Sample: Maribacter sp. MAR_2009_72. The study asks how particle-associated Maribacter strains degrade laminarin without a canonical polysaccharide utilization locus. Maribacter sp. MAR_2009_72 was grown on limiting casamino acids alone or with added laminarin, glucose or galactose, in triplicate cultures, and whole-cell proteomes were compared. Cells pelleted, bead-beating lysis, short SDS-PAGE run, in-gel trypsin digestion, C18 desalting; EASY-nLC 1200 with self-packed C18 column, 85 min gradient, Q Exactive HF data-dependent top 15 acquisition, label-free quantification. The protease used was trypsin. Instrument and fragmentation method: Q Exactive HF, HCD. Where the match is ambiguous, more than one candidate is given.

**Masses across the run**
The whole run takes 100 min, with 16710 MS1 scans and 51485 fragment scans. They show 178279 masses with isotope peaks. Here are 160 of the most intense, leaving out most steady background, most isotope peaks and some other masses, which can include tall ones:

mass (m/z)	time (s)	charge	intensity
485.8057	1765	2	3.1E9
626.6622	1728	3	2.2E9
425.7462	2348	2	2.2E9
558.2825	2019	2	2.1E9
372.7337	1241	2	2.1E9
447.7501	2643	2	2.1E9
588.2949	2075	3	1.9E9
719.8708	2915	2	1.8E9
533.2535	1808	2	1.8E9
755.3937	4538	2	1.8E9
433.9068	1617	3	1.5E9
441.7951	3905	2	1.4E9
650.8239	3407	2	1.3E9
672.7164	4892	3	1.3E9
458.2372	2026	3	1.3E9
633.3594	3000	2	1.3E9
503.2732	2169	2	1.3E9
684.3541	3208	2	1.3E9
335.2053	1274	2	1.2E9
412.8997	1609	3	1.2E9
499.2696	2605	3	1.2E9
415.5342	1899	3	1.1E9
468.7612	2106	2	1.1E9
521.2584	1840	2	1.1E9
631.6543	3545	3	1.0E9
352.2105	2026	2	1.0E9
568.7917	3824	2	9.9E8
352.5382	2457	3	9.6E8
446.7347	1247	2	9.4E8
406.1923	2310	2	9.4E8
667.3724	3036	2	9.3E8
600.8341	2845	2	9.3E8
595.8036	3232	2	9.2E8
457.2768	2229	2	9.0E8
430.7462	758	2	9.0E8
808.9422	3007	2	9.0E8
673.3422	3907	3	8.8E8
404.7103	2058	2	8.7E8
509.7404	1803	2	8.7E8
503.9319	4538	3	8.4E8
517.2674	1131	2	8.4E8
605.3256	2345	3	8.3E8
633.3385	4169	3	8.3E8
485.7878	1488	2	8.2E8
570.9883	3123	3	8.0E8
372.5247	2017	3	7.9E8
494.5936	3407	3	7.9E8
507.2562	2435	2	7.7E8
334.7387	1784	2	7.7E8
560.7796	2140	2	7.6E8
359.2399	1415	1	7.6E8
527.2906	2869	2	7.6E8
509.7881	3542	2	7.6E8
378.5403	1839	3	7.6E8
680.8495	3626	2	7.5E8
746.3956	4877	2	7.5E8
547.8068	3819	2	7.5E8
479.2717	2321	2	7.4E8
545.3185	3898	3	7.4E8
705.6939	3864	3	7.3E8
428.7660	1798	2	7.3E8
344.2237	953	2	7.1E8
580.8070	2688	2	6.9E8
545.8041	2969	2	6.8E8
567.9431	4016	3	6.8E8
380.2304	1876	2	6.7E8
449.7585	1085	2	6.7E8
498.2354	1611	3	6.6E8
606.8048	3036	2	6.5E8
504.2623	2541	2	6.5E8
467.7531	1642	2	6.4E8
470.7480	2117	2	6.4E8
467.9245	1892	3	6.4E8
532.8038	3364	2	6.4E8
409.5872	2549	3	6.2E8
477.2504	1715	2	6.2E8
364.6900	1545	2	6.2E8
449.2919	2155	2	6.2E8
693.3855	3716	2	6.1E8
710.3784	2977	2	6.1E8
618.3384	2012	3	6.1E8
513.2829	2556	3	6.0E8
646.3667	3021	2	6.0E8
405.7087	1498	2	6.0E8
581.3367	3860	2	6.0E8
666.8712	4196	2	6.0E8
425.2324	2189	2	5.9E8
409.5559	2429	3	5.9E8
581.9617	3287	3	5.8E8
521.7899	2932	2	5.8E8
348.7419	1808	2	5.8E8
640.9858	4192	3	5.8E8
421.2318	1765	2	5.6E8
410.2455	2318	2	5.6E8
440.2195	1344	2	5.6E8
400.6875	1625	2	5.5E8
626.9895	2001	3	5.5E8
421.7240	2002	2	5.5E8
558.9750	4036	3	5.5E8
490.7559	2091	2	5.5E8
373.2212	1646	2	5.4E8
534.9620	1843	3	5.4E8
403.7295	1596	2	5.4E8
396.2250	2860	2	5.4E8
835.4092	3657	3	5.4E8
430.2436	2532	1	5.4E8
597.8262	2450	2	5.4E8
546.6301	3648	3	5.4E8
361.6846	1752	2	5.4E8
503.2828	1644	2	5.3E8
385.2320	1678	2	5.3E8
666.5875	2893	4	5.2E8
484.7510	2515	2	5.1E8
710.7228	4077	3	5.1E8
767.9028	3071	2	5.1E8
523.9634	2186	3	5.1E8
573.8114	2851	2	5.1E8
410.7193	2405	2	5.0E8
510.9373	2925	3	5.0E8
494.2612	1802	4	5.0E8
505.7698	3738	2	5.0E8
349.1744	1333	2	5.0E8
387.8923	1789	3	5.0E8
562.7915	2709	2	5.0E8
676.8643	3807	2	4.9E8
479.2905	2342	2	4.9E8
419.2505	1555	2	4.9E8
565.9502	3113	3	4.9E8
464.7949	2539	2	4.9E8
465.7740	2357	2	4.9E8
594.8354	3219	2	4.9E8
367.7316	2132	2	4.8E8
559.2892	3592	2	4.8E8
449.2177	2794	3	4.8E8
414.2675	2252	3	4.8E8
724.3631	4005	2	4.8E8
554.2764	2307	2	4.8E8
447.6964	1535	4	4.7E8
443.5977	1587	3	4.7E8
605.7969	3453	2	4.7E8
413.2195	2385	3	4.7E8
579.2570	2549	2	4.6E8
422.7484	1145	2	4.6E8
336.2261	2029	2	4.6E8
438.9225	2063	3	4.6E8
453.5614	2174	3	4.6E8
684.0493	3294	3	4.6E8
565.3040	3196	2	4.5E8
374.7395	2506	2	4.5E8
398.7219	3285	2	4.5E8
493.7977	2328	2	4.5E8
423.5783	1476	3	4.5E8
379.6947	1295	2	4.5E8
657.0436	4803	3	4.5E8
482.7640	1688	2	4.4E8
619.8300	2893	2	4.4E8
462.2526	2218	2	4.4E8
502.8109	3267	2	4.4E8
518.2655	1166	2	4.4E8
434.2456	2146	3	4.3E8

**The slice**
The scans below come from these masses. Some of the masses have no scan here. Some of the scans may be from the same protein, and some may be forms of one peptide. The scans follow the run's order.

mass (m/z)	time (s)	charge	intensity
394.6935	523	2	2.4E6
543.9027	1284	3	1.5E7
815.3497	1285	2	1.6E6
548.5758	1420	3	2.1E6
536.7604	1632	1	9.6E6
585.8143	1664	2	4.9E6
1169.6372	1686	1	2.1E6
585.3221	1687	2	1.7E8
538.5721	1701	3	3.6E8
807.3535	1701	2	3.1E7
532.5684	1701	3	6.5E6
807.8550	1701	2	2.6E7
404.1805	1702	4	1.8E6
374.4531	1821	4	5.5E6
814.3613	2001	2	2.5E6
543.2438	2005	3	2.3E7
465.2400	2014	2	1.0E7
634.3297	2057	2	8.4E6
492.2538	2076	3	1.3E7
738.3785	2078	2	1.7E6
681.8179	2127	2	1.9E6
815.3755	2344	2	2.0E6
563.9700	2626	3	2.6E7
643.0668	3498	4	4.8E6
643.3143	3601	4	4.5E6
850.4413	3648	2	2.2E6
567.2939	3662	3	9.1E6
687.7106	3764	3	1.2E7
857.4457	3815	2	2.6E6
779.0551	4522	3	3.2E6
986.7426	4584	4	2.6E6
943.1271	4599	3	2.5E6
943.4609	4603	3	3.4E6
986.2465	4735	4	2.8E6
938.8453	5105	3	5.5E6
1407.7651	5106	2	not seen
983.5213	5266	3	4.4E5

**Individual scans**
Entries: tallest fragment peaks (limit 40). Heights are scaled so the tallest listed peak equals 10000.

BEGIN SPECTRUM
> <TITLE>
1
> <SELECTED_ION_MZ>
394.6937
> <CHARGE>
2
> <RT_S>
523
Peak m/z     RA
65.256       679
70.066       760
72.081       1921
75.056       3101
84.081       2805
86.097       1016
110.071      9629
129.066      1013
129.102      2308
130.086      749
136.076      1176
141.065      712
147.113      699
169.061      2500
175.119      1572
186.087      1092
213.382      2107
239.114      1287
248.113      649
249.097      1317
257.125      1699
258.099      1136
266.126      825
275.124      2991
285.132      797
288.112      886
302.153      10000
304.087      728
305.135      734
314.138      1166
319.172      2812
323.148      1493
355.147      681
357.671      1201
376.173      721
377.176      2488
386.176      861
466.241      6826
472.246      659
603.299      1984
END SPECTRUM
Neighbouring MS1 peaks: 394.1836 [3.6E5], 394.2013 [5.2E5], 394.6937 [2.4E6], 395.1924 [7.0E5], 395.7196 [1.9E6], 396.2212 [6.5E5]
Possible peptides:
1) GQHFGSR, probability 98%
From: Glucose/arabinose dehydrogenase, beta-propeller fold (SAMN05192545_1995, A0ABY0UIY7, Maribacter dokdonensis)
Assignments: 110.07 immonium H, 169.06 b2-NH3, 175.12 y1, 186.09 b2, 266.13 QH internal, 285.13 HF internal, 302.15 y5++, 305.14 b3-H2O, 319.17 y3, 323.15 b3, 357.67 y6-NH3++, 386.18 p-NH3++, 466.24 y4, 603.30 y5

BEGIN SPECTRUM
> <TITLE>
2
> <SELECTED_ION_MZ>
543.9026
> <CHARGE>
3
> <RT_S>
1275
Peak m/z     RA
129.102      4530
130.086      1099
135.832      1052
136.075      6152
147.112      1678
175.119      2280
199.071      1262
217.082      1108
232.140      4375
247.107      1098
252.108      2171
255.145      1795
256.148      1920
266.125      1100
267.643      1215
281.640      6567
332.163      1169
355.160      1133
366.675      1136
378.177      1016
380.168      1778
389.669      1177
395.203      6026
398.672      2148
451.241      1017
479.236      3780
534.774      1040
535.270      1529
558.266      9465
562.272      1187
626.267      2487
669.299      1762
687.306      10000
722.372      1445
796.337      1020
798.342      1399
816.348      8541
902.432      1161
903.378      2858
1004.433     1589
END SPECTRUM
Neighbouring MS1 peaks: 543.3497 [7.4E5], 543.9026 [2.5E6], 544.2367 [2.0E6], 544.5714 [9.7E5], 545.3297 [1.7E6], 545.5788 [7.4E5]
Possible peptides:
1) GAHNVM(ox)TSEEYYGR, probability 99%
Assignments: 136.08 immonium Y, 175.12 y1, 199.07 SE-H2O internal, 217.08 SE internal, 232.14 y2, 252.11 HN internal, 266.13 b3, 355.16 b7-H2O++, 378.18 y3-NH3, 380.17 b4, 395.20 y3, 398.67 b8-H2O++, 451.24 a5, 479.24 b5, 558.27 y4, 562.27 b6-CH4SO, 626.27 b6, 669.30 y5-H2O, 687.31 y5, 796.34 b8-H2O, 798.34 y6-H2O, 816.35 y6, 903.38 y7, 1004.43 y8

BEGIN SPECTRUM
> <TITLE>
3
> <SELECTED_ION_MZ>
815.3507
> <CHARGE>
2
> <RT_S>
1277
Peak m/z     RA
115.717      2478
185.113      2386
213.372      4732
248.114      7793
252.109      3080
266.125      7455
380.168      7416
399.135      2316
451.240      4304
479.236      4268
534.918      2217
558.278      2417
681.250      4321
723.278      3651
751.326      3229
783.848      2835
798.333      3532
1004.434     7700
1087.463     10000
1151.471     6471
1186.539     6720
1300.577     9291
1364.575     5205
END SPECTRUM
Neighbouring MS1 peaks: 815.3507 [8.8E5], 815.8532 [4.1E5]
Same neutral mass as scan 2, in a different charge state and at about the same time. Recurring here: scan 2's b3, b4, b5 and y8.
Possible peptides:
1) GAHNVM(ox)TSEEYYGR, probability 90%
Assignments: 248.11 b3-H2O, 252.11 HN internal, 266.13 b3, 380.17 b4, 451.24 a5, 479.24 b5, 751.33 y12++, 798.33 y6-H2O, 1004.43 y8, 1151.47 y9, 1186.54 y10-CH4SO, 1300.58 y11-CH4SO, 1364.58 y11

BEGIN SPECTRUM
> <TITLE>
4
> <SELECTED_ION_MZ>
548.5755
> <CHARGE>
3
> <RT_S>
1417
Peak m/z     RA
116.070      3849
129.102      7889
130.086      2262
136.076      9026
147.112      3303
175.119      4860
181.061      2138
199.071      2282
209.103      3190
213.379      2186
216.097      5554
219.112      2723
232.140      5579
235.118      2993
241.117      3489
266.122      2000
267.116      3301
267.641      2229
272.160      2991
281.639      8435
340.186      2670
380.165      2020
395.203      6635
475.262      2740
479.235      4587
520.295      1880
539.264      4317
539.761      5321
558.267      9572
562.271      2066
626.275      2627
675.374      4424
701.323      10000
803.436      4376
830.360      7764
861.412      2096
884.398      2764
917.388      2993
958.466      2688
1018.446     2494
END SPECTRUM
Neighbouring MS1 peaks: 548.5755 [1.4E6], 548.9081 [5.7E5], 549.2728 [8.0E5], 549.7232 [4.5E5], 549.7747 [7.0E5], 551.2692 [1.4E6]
Relative to scan 3, this peptide measures about 14.02 Da heavier. Recurring here: scan 3's b3, b4 and b5. Shifted by that mass: that scan's y8 to 1018.45.
Possible peptides:
1) GAHNVM(ox)TSEE(me)YYGR, probability 90%
Assignments: 136.08 immonium Y, 175.12 y1, 209.10 AH internal, 232.14 y2, 266.12 b3, 380.17 b4, 395.20 y3, 479.24 b5, 558.27 y4, 562.27 b6-CH4SO, 626.28 b6, 701.32 y5, 830.36 y6, 917.39 y7, 1018.45 y8

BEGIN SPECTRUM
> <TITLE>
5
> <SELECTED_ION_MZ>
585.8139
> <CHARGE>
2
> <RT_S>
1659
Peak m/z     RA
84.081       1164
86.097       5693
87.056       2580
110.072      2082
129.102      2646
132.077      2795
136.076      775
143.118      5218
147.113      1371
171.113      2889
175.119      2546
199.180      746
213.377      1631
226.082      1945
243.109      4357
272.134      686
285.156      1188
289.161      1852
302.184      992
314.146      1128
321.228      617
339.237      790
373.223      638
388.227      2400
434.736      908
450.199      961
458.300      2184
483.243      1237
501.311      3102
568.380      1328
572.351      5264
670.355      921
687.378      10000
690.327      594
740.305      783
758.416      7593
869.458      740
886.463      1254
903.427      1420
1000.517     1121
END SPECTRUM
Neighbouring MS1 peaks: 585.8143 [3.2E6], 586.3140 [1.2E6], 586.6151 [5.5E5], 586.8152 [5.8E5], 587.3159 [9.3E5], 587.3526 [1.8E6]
Possible peptides:
1) GINQAN(deam)AIVNR, probability 99%
Assignments: 86.10 immonium L/I, 87.06 immonium N, 143.12 a2, 171.11 b2, 175.12 y1, 243.11 NQ internal, 272.13 y2-NH3, 285.16 b3, 289.16 y2, 314.15 NQA internal, 388.23 y3, 501.31 y4, 572.35 y5, 670.36 y6-NH3, 687.38 y6, 758.42 y7, 869.46 y8-NH3, 886.46 y8, 1000.52 y9

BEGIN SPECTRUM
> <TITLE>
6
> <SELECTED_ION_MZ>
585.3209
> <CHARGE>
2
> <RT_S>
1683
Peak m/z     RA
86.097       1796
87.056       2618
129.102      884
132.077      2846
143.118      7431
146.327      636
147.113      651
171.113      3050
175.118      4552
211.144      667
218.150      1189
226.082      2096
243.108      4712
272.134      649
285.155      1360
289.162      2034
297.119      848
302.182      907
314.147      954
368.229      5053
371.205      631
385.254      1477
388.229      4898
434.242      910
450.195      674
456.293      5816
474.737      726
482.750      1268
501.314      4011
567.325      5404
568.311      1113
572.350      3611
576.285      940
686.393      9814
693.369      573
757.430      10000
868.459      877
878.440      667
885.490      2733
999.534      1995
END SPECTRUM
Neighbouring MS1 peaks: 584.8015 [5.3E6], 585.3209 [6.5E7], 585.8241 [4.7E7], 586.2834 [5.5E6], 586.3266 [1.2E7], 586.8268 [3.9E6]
Compared with scan 5, the neutral mass is about 0.99 Da lighter. Shared peaks include that scan's b2, b3, y1, y2, y3, y4 and y5. Moved by the same mass: that scan's y6 to 686.39, y7 to 757.43, y8 to 885.49, y9 to 999.53.
Possible peptides:
1) GINQANAIVNR, probability 99%
Assignments: 86.10 immonium L/I, 87.06 immonium N, 143.12 a2, 171.11 b2, 175.12 y1, 243.11 NQ internal, 272.13 y2-NH3, 285.16 b3, 289.16 y2, 314.15 NQA internal, 371.21 y3-NH3, 388.23 y3, 501.31 y4, 572.35 y5, 686.39 y6, 757.43 y7, 868.46 y8-NH3, 885.49 y8, 999.53 y9

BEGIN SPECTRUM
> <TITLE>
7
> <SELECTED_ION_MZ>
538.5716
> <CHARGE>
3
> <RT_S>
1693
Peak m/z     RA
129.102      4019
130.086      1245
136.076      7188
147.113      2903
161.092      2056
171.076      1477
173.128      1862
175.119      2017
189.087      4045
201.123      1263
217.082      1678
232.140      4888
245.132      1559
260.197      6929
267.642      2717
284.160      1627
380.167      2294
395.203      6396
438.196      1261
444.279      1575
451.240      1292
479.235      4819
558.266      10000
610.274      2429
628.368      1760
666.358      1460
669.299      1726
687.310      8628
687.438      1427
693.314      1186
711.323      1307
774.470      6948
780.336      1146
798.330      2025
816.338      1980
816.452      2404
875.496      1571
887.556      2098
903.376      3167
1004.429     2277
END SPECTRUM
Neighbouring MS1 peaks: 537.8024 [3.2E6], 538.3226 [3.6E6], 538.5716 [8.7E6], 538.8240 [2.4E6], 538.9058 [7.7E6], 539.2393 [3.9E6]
Against scan 2, this peptide measures about 15.99 Da lighter. The peaks in common include scan 2's b5, y1, y2, y3, y4, y5, y7 and y8. Shifted by that mass: that scan's b6 to 610.27.
Possible peptides:
1) GAHNVMTSEEYYGR, probability 99%
Assignments: 136.08 immonium Y, 161.09 TS-CO internal, 171.08 TS-H2O internal, 175.12 y1, 189.09 TS internal, 217.08 SE internal, 232.14 y2, 380.17 b4, 395.20 y3, 451.24 a5, 479.24 b5, 558.27 y4, 610.27 b6, 669.30 y5-H2O, 687.31 y5, 693.31 b7-H2O, 711.32 b7, 903.38 y7, 1004.43 y8

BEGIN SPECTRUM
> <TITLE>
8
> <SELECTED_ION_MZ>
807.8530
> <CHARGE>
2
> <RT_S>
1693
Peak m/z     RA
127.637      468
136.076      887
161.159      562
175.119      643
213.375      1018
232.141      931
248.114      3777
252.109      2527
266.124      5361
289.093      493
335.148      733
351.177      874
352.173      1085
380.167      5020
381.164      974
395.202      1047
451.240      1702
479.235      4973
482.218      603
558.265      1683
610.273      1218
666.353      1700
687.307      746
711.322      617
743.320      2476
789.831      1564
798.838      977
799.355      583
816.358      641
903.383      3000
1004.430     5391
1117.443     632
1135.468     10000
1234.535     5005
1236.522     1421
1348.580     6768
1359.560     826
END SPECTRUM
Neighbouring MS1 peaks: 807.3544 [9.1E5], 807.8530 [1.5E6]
Possible peptides:
1) GAHNVMTSEEYYGR at M+1, probability 99%
Assignments: 136.08 immonium Y, 175.12 y1, 232.14 y2, 248.11 b3-H2O, 252.11 HN internal, 266.12 b3, 351.18 HNV internal, 352.17 a4, 380.17 b4, 395.20 y3, 451.24 a5, 479.24 b5, 482.22 HNVM internal, 558.27 y4, 610.27 b6, 687.31 y5, 711.32 b7, 743.32 y12++, 798.84 p-NH3++, 903.38 y7, 1004.43 y8, 1135.47 y9, 1234.54 y10, 1348.58 y11

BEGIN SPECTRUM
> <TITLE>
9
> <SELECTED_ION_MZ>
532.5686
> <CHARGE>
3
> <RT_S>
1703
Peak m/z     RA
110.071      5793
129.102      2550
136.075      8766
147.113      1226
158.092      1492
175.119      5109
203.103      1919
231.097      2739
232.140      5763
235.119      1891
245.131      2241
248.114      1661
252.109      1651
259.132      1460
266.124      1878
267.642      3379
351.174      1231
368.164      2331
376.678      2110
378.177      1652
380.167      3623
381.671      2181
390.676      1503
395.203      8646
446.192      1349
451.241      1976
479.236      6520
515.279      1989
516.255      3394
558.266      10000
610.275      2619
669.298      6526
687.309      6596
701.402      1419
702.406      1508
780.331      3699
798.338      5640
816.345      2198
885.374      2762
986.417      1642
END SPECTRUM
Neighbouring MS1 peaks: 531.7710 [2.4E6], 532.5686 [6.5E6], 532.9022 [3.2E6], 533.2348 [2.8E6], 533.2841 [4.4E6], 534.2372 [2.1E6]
Possible peptides:
1) GAHNVMTS(-h2o)EEYYGR, probability 40%
2) GAHNVMTSE(-h2o)EYYGR, probability 35%
3) GAHNVMTSEE(-h2o)YYGR, probability 5%
The site of the modification is ambiguous.
Assignments (first sequence): 110.07 immonium H, 136.08 immonium Y, 158.09 y1-NH3, 175.12 y1, 232.14 y2, 248.11 b3-H2O, 252.11 HN internal, 266.12 b3, 378.18 y3-NH3, 380.17 b4, 381.67 b8-H2O++, 390.68 b8++, 395.20 y3, 446.19 b9-H2O++, 451.24 a5, 479.24 b5, 558.27 y4, 610.28 b6, 669.30 y5-H2O, 687.31 y5, 798.34 y6-H2O, 816.35 y6, 885.37 y7, 986.42 y8

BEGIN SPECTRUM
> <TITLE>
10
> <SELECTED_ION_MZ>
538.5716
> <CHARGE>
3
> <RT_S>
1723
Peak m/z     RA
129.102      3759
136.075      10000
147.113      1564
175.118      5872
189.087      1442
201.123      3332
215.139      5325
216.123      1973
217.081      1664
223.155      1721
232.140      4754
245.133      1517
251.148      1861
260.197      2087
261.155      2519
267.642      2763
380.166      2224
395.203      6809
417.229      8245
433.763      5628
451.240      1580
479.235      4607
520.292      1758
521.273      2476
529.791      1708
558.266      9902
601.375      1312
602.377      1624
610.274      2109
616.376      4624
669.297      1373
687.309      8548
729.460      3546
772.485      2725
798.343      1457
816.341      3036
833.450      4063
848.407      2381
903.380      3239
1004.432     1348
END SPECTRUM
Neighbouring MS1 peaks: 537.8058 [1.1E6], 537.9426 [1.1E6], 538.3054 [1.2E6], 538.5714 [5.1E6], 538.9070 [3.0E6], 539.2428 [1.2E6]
The same precursor as scan 7. Recurring here: that scan's b6, y1, y2, y3, y4, y5, y7 and y8.
Possible peptides:
1) GAHNVMTSEEYYGR, probability 99%
Assignments: 136.08 immonium Y, 175.12 y1, 189.09 TS internal, 217.08 SE internal, 232.14 y2, 380.17 b4, 395.20 y3, 451.24 a5, 479.24 b5, 558.27 y4, 610.27 b6, 669.30 y5-H2O, 687.31 y5, 903.38 y7, 1004.43 y8

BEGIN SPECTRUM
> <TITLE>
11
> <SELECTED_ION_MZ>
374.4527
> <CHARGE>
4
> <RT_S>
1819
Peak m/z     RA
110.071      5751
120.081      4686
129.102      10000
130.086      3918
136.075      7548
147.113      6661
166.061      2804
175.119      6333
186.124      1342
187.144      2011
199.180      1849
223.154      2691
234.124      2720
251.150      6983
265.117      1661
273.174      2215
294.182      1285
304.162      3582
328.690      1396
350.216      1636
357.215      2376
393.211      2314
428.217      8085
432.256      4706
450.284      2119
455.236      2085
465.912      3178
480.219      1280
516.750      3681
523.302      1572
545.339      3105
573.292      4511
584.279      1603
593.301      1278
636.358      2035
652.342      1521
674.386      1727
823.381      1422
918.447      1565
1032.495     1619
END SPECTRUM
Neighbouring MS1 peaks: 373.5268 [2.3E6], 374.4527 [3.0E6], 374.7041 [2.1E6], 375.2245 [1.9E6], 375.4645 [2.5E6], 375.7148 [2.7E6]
Possible peptides:
1) VLHINDEELKER, probability 99%
Assignments: 110.07 immonium H, 175.12 y1, 223.15 LH-CO internal, 251.15 LH internal, 273.17 y4++, 304.16 y2, 328.69 y5-H2O++, 350.22 b3, 393.21 y6-H2O++, 428.22 y10+++, 432.26 y3, 465.91 y11+++, 480.22 HIND internal, 516.75 y8++, 545.34 y4, 573.29 y9++, 674.39 y5, 918.45 y7, 1032.50 y8

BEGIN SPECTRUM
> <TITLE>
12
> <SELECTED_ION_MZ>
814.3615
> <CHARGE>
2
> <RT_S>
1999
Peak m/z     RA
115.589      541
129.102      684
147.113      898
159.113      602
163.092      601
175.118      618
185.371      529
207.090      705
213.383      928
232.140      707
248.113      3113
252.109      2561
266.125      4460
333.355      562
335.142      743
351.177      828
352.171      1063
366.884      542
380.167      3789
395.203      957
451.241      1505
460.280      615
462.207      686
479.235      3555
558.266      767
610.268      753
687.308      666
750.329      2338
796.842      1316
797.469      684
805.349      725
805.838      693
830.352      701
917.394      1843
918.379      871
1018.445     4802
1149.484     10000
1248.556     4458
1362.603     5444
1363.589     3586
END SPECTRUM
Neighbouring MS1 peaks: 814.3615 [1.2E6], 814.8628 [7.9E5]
Relative to scan 7, this peptide measures about 14.02 Da heavier. Recurring here: that scan's b4, b5, b6, y1, y2, y3, y4 and y5. Shifted by that mass: scan 7's y7 to 917.39, y8 to 1018.45.
Possible peptides:
1) GAHNVMTSE(me)EYYGR, probability 85%
Assignments: 175.12 y1, 232.14 y2, 248.11 b3-H2O, 252.11 HN internal, 266.13 b3, 351.18 HNV internal, 352.17 a4, 380.17 b4, 395.20 y3, 451.24 a5, 462.21 b5-NH3, 479.24 b5, 558.27 y4, 610.27 b6, 687.31 y5, 750.33 y12++, 805.35 p-H2O++, 805.84 p-NH3++, 917.39 y7, 1018.45 y8, 1149.48 y9, 1248.56 y10, 1362.60 y11

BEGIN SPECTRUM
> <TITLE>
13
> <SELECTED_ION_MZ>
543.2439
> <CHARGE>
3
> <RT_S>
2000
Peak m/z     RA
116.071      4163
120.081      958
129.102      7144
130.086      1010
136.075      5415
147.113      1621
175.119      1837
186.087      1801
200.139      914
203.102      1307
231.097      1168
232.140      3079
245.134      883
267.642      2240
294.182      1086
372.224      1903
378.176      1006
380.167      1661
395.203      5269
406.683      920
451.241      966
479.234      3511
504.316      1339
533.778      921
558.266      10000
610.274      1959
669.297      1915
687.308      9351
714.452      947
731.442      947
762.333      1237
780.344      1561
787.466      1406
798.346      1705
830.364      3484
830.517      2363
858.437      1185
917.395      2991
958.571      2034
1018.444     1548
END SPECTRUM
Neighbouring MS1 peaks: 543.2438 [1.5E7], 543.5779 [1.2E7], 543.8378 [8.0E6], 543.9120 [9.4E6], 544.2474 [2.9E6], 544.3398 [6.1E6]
The same neutral mass as scan 12, in a different charge state and at about the same time. Recurring here: that scan's b6, y1, y2, y3, y4, y5, y7 and y8.
Possible peptides:
1) GAHNVMTSE(me)EYYGR, probability 90%
Assignments: 136.08 immonium Y, 175.12 y1, 203.10 SE(me)-CO internal, 231.10 SE(me) internal, 232.14 y2, 378.18 y3-NH3, 380.17 b4, 395.20 y3, 406.68 y6-H2O++, 451.24 a5, 479.23 b5, 558.27 y4, 610.27 b6, 669.30 y5-H2O, 687.31 y5, 780.34 b8-H2O, 798.35 b8, 830.36 y6, 917.40 y7, 1018.44 y8

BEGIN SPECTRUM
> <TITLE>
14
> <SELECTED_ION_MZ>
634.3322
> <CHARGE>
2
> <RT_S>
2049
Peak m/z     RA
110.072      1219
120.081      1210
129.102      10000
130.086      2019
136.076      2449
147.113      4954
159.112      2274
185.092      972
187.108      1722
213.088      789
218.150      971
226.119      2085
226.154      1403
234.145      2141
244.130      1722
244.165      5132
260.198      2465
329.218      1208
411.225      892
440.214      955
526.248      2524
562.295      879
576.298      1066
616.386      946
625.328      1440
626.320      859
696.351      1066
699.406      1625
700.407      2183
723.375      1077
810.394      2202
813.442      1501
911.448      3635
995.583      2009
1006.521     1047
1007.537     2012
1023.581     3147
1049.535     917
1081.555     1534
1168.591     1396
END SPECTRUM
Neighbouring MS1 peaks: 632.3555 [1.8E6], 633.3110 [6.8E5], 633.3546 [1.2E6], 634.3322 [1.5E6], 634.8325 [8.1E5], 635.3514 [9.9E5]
Possible peptides:
1) VSGLTNAVYESK, probability 99%
Assignments: 129.10 y1-H2O, 130.09 y1-NH3, 136.08 immonium Y, 147.11 y1, 159.11 a2, 187.11 b2, 226.12 b3-H2O, 234.15 y2, 244.13 b3, 526.25 y4, 625.33 y5, 626.32 b7-NH3, 696.35 y6, 810.39 y7, 911.45 y8, 1006.52 y9-H2O, 1081.56 y10, 1168.59 y11

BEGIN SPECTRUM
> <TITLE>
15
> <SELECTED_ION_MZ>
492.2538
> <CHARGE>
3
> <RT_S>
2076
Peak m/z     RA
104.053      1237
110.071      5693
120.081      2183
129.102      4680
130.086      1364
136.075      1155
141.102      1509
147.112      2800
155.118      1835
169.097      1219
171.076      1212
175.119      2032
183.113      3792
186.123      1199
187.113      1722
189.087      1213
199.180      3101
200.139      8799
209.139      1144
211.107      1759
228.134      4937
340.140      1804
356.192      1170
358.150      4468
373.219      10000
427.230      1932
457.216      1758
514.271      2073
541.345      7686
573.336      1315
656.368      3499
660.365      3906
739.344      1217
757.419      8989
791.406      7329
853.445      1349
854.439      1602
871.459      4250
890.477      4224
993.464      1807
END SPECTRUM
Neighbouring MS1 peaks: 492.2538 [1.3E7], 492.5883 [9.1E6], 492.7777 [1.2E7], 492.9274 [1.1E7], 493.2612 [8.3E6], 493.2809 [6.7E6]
Possible peptides:
1) NLGYHVMSTVPTR, probability 99%
Assignments: 104.05 immonium M, 110.07 immonium H, 136.08 immonium Y, 171.08 ST-H2O internal, 175.12 y1, 187.11 y3++, 189.09 ST internal, 200.14 a2, 211.11 b2-NH3, 228.13 b2, 356.19 y3-NH3, 358.15 GYH internal, 373.22 y3, 457.22 GYHV internal, 514.27 y9++, 573.34 y5, 660.37 y6, 791.41 y7, 890.48 y8
Apparently also in the isolation window: INTDGVRPL (2+, m/z 492.78): 541.35 y5, 656.37 y6, 757.42 y7, 853.45 b8, 871.46 y8

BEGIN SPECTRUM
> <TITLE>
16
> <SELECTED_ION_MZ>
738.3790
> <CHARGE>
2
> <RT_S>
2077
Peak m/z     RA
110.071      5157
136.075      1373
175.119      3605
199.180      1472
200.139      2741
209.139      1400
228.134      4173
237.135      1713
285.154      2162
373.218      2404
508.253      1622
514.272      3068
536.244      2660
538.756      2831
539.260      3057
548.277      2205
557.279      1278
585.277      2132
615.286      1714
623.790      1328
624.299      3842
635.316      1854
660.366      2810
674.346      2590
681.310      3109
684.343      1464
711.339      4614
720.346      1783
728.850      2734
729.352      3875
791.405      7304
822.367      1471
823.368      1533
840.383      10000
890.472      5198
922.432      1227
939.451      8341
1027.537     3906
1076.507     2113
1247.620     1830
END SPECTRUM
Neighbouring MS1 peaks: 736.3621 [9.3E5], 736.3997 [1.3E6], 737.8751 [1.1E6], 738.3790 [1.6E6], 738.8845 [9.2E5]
Possible peptides:
1) NLGYHVMSTVPTR at M+1, probability 99%
Assignments: 110.07 immonium H, 136.08 immonium Y, 175.12 y1, 200.14 a2, 209.14 HV-CO internal, 228.13 b2, 237.14 HV internal, 285.15 b3, 373.22 y3, 514.27 y9++, 557.28 a5, 585.28 b5, 660.37 y6, 684.34 b6, 729.35 p-NH3++, 791.41 y7, 890.47 y8, 1027.54 y9, 1247.62 y11

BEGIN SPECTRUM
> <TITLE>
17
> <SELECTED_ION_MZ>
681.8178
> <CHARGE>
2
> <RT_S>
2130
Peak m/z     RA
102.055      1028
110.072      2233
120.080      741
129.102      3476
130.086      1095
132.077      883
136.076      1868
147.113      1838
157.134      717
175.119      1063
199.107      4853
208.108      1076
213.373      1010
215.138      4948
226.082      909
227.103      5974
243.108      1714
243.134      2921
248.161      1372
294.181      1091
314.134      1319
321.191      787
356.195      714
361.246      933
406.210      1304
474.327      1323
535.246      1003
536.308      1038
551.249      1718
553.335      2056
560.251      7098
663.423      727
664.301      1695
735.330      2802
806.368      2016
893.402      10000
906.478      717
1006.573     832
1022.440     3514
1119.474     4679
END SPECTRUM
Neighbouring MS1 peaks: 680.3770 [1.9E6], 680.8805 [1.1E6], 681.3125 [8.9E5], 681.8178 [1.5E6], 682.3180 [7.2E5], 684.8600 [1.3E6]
Possible peptides:
1) IEPESAAEEAGMK at M+1, probability 99%
Assignments: 102.06 immonium E, 129.10 y1-H2O, 130.09 y1-NH3, 147.11 y1, 199.11 EP-CO internal, 215.14 a2, 227.10 EP internal, 243.13 b2, 314.13 PES internal, 406.21 y4, 535.25 y5, 551.25 y11-H2O++, 560.25 y11++, 664.30 y6, 735.33 y7, 806.37 y8, 893.40 y9, 1022.44 y10

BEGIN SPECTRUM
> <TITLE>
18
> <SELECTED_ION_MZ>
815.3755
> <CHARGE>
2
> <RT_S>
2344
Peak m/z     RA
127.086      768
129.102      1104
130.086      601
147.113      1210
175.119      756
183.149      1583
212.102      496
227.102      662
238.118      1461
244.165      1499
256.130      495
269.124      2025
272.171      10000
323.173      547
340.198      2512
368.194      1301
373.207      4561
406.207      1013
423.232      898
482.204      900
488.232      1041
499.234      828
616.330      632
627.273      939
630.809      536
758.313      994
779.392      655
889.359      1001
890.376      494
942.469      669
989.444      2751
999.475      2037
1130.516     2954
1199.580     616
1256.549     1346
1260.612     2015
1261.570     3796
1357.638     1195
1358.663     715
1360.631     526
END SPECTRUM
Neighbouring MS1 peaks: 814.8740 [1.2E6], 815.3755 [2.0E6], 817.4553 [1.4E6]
Possible peptides:
1) GPNVMMGYYKDPEK at M+1, probability 99%
Assignments: 127.09 a2, 129.10 y1-H2O, 130.09 y1-NH3, 147.11 y1, 212.10 PN internal, 227.10 PE internal, 269.12 b3, 340.20 a4, 368.19 b4, 373.21 y3, 482.20 b5-NH3, 488.23 y4, 499.23 b5, 616.33 y5, 779.39 y6, 942.47 y7, 999.48 y8, 1130.52 y9, 1256.55 b11, 1261.57 y10, 1360.63 y11

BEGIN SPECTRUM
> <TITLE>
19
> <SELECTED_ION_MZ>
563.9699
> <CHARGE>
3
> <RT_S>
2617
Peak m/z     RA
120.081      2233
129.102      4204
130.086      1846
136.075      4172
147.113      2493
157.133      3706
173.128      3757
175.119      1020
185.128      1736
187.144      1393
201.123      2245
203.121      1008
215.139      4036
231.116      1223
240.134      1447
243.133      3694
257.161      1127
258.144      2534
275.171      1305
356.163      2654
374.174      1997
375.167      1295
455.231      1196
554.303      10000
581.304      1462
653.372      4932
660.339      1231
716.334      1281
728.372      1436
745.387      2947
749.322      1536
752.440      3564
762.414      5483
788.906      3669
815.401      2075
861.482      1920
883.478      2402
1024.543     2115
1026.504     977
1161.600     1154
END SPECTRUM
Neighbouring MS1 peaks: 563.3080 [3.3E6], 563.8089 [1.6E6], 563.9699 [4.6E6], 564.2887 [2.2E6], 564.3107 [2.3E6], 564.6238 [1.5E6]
Possible peptides:
1) LSGISAHYVPNYLQK, probability 99%
From: GH3 auxin-responsive promoter (SAMN05192545_3389, A0ABY0UX55, Maribacter dokdonensis)
Assignments: 129.10 y1-H2O, 130.09 y1-NH3, 136.08 immonium Y, 147.11 y1, 173.13 a2, 201.12 b2, 240.13 b3-H2O, 257.16 y2-H2O, 258.14 b3, 275.17 y2, 375.17 PNY internal, 581.30 y9++, 660.34 y11++, 745.39 y13++, 762.41 y6, 788.91 y14++, 861.48 y7, 1024.54 y8, 1161.60 y9
Apparently also in the isolation window: ELMVVPNAPR (2+, m/z 563.31): 175.12 y1, 243.13 b2, 374.17 b3, 554.30 y5, 653.37 y6, 752.44 y7, 883.48 y8

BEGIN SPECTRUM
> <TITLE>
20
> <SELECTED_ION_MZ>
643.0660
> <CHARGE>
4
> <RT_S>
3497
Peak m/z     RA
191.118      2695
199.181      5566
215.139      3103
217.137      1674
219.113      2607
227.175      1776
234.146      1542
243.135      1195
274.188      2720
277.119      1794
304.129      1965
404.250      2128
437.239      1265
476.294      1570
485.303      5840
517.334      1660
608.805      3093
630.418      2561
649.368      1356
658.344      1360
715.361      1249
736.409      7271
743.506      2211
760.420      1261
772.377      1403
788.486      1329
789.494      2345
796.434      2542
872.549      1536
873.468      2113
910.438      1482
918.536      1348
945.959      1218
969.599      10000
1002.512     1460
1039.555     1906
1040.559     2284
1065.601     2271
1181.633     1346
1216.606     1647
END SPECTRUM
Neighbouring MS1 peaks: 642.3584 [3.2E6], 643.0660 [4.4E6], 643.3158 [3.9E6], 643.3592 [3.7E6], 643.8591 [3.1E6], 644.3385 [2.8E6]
Possible peptides:
1) LISSFMAFENNVDVEHPVHEVR, probability 99%
Assignments: 199.18 a2, 227.18 b2, 274.19 y2, 437.24 y7++, 608.81 y10++, 658.34 y11++, 715.36 y12++, 736.41 y6, 772.38 y13++, 873.47 y7, 910.44 y15++, 945.96 y16++, 1002.51 y8, 1216.61 y10

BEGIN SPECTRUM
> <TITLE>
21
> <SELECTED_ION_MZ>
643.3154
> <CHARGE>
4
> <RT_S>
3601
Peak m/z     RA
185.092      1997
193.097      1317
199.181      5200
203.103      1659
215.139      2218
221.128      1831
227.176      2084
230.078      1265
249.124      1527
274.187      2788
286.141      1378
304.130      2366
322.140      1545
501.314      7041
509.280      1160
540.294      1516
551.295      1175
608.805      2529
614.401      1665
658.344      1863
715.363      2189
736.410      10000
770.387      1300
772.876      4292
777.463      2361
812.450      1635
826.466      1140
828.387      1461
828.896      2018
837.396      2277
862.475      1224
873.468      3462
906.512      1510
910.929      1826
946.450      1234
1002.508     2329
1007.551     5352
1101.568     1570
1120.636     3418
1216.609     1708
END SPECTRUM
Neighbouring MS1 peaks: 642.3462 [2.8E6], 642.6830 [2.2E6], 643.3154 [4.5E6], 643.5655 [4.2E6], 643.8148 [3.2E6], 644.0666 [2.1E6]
Relative to scan 20, the neutral mass is about 1.00 Da heavier. Recurring here: that scan's y2, y6, y7, y8, y10, y10++, y11++ and y12++. Shifted by that mass, divided by the ion's charge: that scan's y13++ to 772.88, y15++ to 910.93, y16++ to 946.45.
Possible peptides:
1) LISSFMAFEN(deam)NVDVEHPVHEVR, probability 90%
2) LISSFMAFENN(deam)VDVEHPVHEVR, probability 10%
The site of the modification is ambiguous.
Assignments (first sequence): 199.18 a2, 227.18 b2, 230.08 N(deam)N internal, 274.19 y2, 304.13 SSF-H2O internal, 322.14 SSF internal, 540.29 y4, 551.30 y9++, 608.81 y10++, 658.34 y11++, 715.36 y12++, 736.41 y6, 772.88 y13++, 828.39 y14-H2O++, 828.90 y14-H2O++ isotope, 837.40 y14++, 873.47 y7, 910.93 y15++, 946.45 y16++, 1002.51 y8, 1101.57 y9, 1216.61 y10

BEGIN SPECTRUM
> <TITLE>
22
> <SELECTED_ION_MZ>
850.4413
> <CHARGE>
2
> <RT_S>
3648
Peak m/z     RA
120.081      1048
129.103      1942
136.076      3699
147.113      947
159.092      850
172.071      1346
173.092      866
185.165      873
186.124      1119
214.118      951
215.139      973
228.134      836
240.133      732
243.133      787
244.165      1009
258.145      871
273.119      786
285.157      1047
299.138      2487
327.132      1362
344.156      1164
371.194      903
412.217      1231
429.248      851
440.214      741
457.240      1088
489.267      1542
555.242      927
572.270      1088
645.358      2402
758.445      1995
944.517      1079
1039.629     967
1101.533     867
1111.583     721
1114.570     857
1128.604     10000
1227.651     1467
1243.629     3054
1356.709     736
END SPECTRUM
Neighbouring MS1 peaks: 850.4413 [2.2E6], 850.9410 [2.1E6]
Possible peptides:
1) ATGNLDPSWLGVNVEK, probability 90%
Assignments: 129.10 y1-H2O, 147.11 y1, 159.09 immonium W, 172.07 GN internal, 173.09 b2, 186.12 VN-CO internal, 214.12 VN internal, 228.13 NL internal, 258.15 y2-H2O, 273.12 TGN internal, 285.16 GNL internal, 327.13 b4-NH3, 344.16 b4, 429.25 a5, 440.21 b5-NH3, 457.24 b5, 489.27 y4, 555.24 b6-NH3, 572.27 b6, 645.36 y6, 758.45 y7, 944.52 y8, 1111.58 y10-NH3, 1128.60 y10, 1243.63 y11, 1356.71 y12

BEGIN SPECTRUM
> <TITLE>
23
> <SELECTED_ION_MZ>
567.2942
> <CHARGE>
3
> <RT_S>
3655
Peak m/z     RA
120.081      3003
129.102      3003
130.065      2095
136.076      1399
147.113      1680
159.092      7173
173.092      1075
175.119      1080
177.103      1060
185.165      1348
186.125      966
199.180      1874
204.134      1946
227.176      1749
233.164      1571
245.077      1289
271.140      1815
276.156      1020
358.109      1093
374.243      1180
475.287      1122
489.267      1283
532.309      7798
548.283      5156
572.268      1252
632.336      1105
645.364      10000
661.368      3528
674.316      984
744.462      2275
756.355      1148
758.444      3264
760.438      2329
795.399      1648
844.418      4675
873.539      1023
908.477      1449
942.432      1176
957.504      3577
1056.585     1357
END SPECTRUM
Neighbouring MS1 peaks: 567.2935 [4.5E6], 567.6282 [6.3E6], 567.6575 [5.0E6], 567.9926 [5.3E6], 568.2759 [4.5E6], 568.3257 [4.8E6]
Same neutral mass as scan 22, at another charge and at about the same time. The peaks in common include scan 22's b2, b6, y1, y4, y6 and y7.
Possible peptides:
1) ATGNLDPSWLGVNVEK, probability 99%
Assignments: 129.10 y1-H2O, 147.11 y1, 159.09 immonium W, 173.09 b2, 271.14 GVN internal, 276.16 y2, 489.27 y4, 572.27 b6, 645.36 y6, 756.36 b8, 758.44 y7, 942.43 b9
Apparently also in the isolation window: GFDKPEIGIVLGTGLGK (3+, m/z 567.66): 204.13 y2, 374.24 y4, 475.29 y5, 532.31 y6, 674.32 b6, 744.46 y8, 844.42 b8, 957.50 b9

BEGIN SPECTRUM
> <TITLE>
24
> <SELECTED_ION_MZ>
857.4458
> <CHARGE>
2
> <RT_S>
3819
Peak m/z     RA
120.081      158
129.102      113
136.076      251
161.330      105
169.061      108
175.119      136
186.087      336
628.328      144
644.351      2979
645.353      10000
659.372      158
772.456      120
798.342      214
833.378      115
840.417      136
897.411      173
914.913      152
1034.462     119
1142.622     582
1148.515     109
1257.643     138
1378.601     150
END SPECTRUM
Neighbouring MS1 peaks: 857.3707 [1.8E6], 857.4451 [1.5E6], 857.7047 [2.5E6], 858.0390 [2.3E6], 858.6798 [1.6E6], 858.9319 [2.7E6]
Possible peptides:
1) ATGNLDPSWLGVNVE(me)K, probability 35%
Assignments: 129.10 y1-H2O, 659.37 y6, 772.46 y7, 1142.62 y10, 1257.64 y11

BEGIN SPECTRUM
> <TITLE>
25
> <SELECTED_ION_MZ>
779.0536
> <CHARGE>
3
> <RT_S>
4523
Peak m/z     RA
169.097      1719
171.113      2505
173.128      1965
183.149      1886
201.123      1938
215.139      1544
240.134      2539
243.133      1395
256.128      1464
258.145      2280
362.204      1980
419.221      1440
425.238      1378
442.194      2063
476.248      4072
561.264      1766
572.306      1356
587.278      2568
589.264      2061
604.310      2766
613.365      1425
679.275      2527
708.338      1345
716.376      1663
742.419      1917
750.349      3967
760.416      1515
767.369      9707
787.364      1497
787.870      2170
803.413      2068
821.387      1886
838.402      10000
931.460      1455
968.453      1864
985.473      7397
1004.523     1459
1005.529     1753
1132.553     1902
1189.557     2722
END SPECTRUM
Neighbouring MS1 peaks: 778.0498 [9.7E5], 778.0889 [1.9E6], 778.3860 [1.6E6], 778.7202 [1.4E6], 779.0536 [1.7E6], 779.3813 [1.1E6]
Possible peptides:
1) VASIELFPASEGFFAYQNSQK at M+2, probability 99%
From: GH3 auxin-responsive promoter (SAMN05192545_3389, A0ABY0UX55, Maribacter dokdonensis)
Assignments: 169.10 PA internal, 171.11 b2, 173.13 SI-CO internal, 201.12 SI internal, 215.14 IE-CO internal, 240.13 b3-H2O, 243.13 IE internal, 256.13 PAS internal, 258.15 b3, 362.20 y3, 442.19 PASEG internal, 476.25 y4, 587.28 y5-NH3, 589.26 PASEGF internal, 604.31 y5, 613.37 b6, 742.42 b7-H2O, 750.35 y6-NH3, 760.42 b7, 767.37 y6, 787.36 y14++, 787.87 y14++ isotope, 821.39 y7-NH3, 838.40 y7, 968.45 y8-NH3, 985.47 y8, 1132.55 y9, 1189.56 y10

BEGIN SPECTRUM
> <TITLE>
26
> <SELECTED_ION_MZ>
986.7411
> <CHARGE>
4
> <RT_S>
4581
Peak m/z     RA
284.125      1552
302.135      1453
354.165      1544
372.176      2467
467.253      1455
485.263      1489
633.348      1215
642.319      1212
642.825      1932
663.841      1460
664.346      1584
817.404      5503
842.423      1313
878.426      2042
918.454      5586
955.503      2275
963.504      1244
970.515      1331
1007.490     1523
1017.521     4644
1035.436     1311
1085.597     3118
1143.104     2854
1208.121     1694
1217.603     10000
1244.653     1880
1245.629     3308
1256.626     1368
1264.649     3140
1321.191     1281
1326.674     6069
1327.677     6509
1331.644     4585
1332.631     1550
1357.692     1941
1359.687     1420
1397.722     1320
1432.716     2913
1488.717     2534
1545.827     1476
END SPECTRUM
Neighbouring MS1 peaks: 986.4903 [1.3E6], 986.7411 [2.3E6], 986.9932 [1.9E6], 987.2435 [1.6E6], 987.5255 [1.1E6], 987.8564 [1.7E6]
Possible peptides:
1) DVSMQAAAM(ox)NPVALNEN(deam)GVDQTVIDKEIEIAKDQLR at M+1, probability 40%
Assignments: 284.13 b3-H2O, 302.14 b3, 1035.44 b10, 1085.60 y19++, 1143.10 y20++, 1264.65 y22++, 1321.19 y23++, 1397.72 y25-NH3++

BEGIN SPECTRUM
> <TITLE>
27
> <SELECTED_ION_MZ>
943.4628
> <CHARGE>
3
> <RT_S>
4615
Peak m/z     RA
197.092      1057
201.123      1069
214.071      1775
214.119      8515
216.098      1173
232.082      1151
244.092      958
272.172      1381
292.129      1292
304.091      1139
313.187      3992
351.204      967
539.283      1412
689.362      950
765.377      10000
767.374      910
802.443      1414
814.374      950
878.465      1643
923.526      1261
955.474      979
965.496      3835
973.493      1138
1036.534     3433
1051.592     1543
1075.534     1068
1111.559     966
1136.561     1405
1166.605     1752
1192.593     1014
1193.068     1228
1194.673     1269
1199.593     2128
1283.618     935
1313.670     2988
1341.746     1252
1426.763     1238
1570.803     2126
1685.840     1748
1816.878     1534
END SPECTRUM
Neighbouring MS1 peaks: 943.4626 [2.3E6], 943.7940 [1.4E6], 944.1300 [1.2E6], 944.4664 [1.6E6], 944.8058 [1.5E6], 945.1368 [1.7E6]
Possible peptides:
1) VNVMYAGYLMDGSLFDSNYVEIAKK at M+1, probability 99%
Assignments: 197.09 b2-NH3, 201.12 SL internal, 214.12 b2, 292.13 YAG internal, 313.19 b3, 965.50 y17++, 1051.59 y9, 1075.53 y19++, 1166.61 y10, 1192.59 y21++, 1313.67 y11, 1426.76 y12, 1570.80 y14, 1685.84 y15, 1816.88 y16

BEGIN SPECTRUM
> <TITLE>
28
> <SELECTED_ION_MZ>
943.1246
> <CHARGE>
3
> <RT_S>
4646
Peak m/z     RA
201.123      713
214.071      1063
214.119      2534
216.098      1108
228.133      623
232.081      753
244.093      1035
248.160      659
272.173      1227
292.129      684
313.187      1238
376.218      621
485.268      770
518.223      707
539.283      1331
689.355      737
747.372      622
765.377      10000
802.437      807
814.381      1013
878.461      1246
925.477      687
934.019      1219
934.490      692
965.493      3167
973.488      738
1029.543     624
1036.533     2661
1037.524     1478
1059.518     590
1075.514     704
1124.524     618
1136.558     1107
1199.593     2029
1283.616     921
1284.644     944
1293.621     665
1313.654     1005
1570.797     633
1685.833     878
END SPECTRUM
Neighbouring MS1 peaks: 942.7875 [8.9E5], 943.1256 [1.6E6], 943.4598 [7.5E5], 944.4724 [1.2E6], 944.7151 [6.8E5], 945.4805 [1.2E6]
Possible peptides:
1) VNVMYAGYLMDGSLFDSNYVEIAKK, probability 90%
Assignments: 214.12 b2, 292.13 YAG internal, 313.19 b3, 965.49 y17++, 1075.51 y19++, 1124.52 b10-H2O, 1313.65 y11, 1570.80 y14, 1685.83 y15
Apparently also in the isolation window: KNEISVNTSYFTNEYASLPEYQTK (3+, m/z 942.79): 248.16 y2, 376.22 y3, 485.27 b4, 539.28 y4, 765.38 y6, 878.46 y7, 973.49 b9, 1036.53 y9, 1136.56 b10, 1199.59 y10, 1283.62 b11

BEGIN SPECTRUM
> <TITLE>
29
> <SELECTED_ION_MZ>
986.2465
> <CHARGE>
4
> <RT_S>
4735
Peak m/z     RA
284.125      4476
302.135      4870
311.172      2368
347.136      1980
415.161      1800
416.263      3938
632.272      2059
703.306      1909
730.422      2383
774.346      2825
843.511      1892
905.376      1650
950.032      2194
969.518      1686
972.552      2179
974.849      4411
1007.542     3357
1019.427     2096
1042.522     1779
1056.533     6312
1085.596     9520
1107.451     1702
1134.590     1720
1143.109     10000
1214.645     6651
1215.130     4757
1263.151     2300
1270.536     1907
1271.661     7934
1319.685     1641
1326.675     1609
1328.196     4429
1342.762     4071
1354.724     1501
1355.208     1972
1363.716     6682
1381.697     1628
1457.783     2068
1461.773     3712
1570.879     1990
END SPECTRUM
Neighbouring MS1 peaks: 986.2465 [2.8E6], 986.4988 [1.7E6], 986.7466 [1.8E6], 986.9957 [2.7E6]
Possible peptides:
1) DVSMQAAAM(ox)NPVALNENGVDQTVIDKEIEIAKDQLR, probability 85%
Assignments: 284.13 b3-H2O, 302.14 b3, 311.17 NPV internal, 347.14 SMQ internal, 415.16 b4-H2O, 416.26 y3, 632.27 b6, 703.31 b7, 730.42 y6, 774.35 b8, 843.51 y7, 950.03 y16++, 972.55 y8, 1007.54 y17++, 1085.60 y19++, 1342.76 y11, 1457.78 y12, 1570.88 y13

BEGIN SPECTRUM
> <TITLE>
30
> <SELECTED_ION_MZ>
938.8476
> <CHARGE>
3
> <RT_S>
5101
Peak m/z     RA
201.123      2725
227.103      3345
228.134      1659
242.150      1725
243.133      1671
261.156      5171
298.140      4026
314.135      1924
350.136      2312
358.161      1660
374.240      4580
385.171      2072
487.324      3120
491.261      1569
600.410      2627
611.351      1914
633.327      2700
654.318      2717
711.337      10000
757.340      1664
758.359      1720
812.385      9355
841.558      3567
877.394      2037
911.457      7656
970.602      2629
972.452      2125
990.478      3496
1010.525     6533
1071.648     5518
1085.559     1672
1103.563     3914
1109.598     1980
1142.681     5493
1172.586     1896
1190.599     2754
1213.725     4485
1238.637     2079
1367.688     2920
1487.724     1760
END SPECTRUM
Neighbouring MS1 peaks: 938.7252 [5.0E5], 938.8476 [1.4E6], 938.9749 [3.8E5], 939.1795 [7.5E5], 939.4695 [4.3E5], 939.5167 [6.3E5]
Possible peptides:
1) FSDLGIDELISPEALAATEIQLLLNK at M+1, probability 99%
Assignments: 201.12 IS internal, 227.10 PE internal, 228.13 LN internal, 242.15 IQ internal, 243.13 EL internal, 261.16 y2, 298.14 PEA internal, 314.14 SPE internal, 350.14 b3, 358.16 IDE internal, 374.24 y3, 385.17 SPEA internal, 487.32 y4, 600.41 y5, 633.33 b6, 841.56 y7, 877.39 b8, 970.60 y8, 990.48 b9, 1071.65 y9, 1085.56 b10-H2O, 1103.56 b10, 1142.68 y10, 1172.59 b11-H2O, 1190.60 b11, 1213.73 y11, 1487.72 b14

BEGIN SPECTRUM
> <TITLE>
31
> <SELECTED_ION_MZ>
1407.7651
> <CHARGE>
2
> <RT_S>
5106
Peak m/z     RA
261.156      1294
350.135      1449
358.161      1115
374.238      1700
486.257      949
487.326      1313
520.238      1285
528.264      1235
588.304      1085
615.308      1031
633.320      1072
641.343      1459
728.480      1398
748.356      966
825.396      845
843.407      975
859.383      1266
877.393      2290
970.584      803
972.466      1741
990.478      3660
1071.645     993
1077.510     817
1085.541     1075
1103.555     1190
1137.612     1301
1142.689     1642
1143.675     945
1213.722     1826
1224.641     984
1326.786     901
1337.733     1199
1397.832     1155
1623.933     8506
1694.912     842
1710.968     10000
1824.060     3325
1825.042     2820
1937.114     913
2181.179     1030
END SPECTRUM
Possible peptides:
1) FSDLGIDELISPEALAATEIQLLLNK at M+1, probability 99%
Assignments: 261.16 y2, 350.14 b3, 358.16 IDE internal, 374.24 y3, 487.33 y4, 520.24 b5, 615.31 b6-H2O, 633.32 b6, 728.48 y6, 748.36 b7, 859.38 b8-H2O, 877.39 b8, 970.58 y8, 972.47 b9-H2O, 990.48 b9, 1071.65 y9, 1085.54 b10-H2O, 1103.56 b10, 1142.69 y10, 1213.72 y11, 1326.79 y12, 1397.83 y13, 1623.93 y15, 1710.97 y16, 1824.06 y17, 1937.11 y18, 2181.18 y20

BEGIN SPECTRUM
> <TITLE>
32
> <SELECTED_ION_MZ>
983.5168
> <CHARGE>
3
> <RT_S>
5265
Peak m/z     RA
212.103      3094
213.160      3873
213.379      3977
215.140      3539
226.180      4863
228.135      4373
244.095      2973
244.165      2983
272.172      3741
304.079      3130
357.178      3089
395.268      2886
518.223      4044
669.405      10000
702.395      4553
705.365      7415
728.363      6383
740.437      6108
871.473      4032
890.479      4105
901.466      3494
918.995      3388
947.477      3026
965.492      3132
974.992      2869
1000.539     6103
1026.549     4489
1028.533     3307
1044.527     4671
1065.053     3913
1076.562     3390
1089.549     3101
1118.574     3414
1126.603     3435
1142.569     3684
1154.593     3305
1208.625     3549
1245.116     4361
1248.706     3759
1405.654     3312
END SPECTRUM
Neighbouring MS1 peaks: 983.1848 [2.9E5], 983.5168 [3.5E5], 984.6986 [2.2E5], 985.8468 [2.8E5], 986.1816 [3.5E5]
Possible peptides: no peptide assigned

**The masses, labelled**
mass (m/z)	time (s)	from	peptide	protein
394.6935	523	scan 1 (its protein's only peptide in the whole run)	GQHFGSR	Glucose/arabinose dehydrogenase, beta-propeller fold (A0ABY0UIY7) (rests on one peptide)
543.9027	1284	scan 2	GAHNVM(ox)TSEEYYGR	-
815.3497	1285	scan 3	GAHNVM(ox)TSEEYYGR	-
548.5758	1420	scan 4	GAHNVM(ox)TSEE(me)YYGR	-
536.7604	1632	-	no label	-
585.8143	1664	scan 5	GINQAN(deam)AIVNR	-
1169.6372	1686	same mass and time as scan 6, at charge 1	GINQANAIVNR	-
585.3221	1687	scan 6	GINQANAIVNR	-
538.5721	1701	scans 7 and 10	GAHNVMTSEEYYGR	-
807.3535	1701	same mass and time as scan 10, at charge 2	GAHNVMTSEEYYGR	-
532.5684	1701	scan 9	GAHNVMTS(-h2o)EEYYGR (site uncertain)	-
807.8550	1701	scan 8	GAHNVMTSEEYYGR at M+1	-
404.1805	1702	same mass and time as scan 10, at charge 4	GAHNVMTSEEYYGR	-
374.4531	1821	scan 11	VLHINDEELKER	-
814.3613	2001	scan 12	GAHNVMTSE(me)EYYGR	-
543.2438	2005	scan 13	GAHNVMTSE(me)EYYGR	-
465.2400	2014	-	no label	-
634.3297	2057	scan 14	VSGLTNAVYESK	-
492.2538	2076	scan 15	NLGYHVMSTVPTR	-
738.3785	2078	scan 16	NLGYHVMSTVPTR at M+1	-
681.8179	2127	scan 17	IEPESAAEEAGMK at M+1	-
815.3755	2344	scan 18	GPNVMMGYYKDPEK at M+1	-
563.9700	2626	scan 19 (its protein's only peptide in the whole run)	LSGISAHYVPNYLQK	GH3 auxin-responsive promoter (A0ABY0UX55) (rests on one peptide)
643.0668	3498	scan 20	LISSFMAFENNVDVEHPVHEVR	-
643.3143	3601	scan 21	LISSFMAFEN(deam)NVDVEHPVHEVR (site uncertain)	-
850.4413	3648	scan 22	ATGNLDPSWLGVNVEK	-
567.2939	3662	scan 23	ATGNLDPSWLGVNVEK	-
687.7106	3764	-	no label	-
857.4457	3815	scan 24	ATGNLDPSWLGVNVE(me)K (only a guess)	-
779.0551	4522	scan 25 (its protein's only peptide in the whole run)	VASIELFPASEGFFAYQNSQK at M+2	GH3 auxin-responsive promoter (A0ABY0UX55) (rests on one peptide)
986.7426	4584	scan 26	DVSMQAAAM(ox)NPVALNEN(deam)GVDQTVIDKEIEIAKDQLR at M+1 (only a guess)	-
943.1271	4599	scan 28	VNVMYAGYLMDGSLFDSNYVEIAKK	-
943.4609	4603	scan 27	VNVMYAGYLMDGSLFDSNYVEIAKK at M+1	-
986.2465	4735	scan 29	DVSMQAAAM(ox)NPVALNENGVDQTVIDKEIEIAKDQLR	-
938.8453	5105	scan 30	FSDLGIDELISPEALAATEIQLLLNK at M+1	-
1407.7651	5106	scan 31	FSDLGIDELISPEALAATEIQLLLNK at M+1	-
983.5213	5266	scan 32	no label	-

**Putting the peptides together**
- Scans 19 and 25: 2 peptides of GH3 auxin-responsive promoter (SAMN05192545_3389, A0ABY0UX55, Maribacter dokdonensis). These scans cover residues 164-178 and 265-285 of its 501 residues.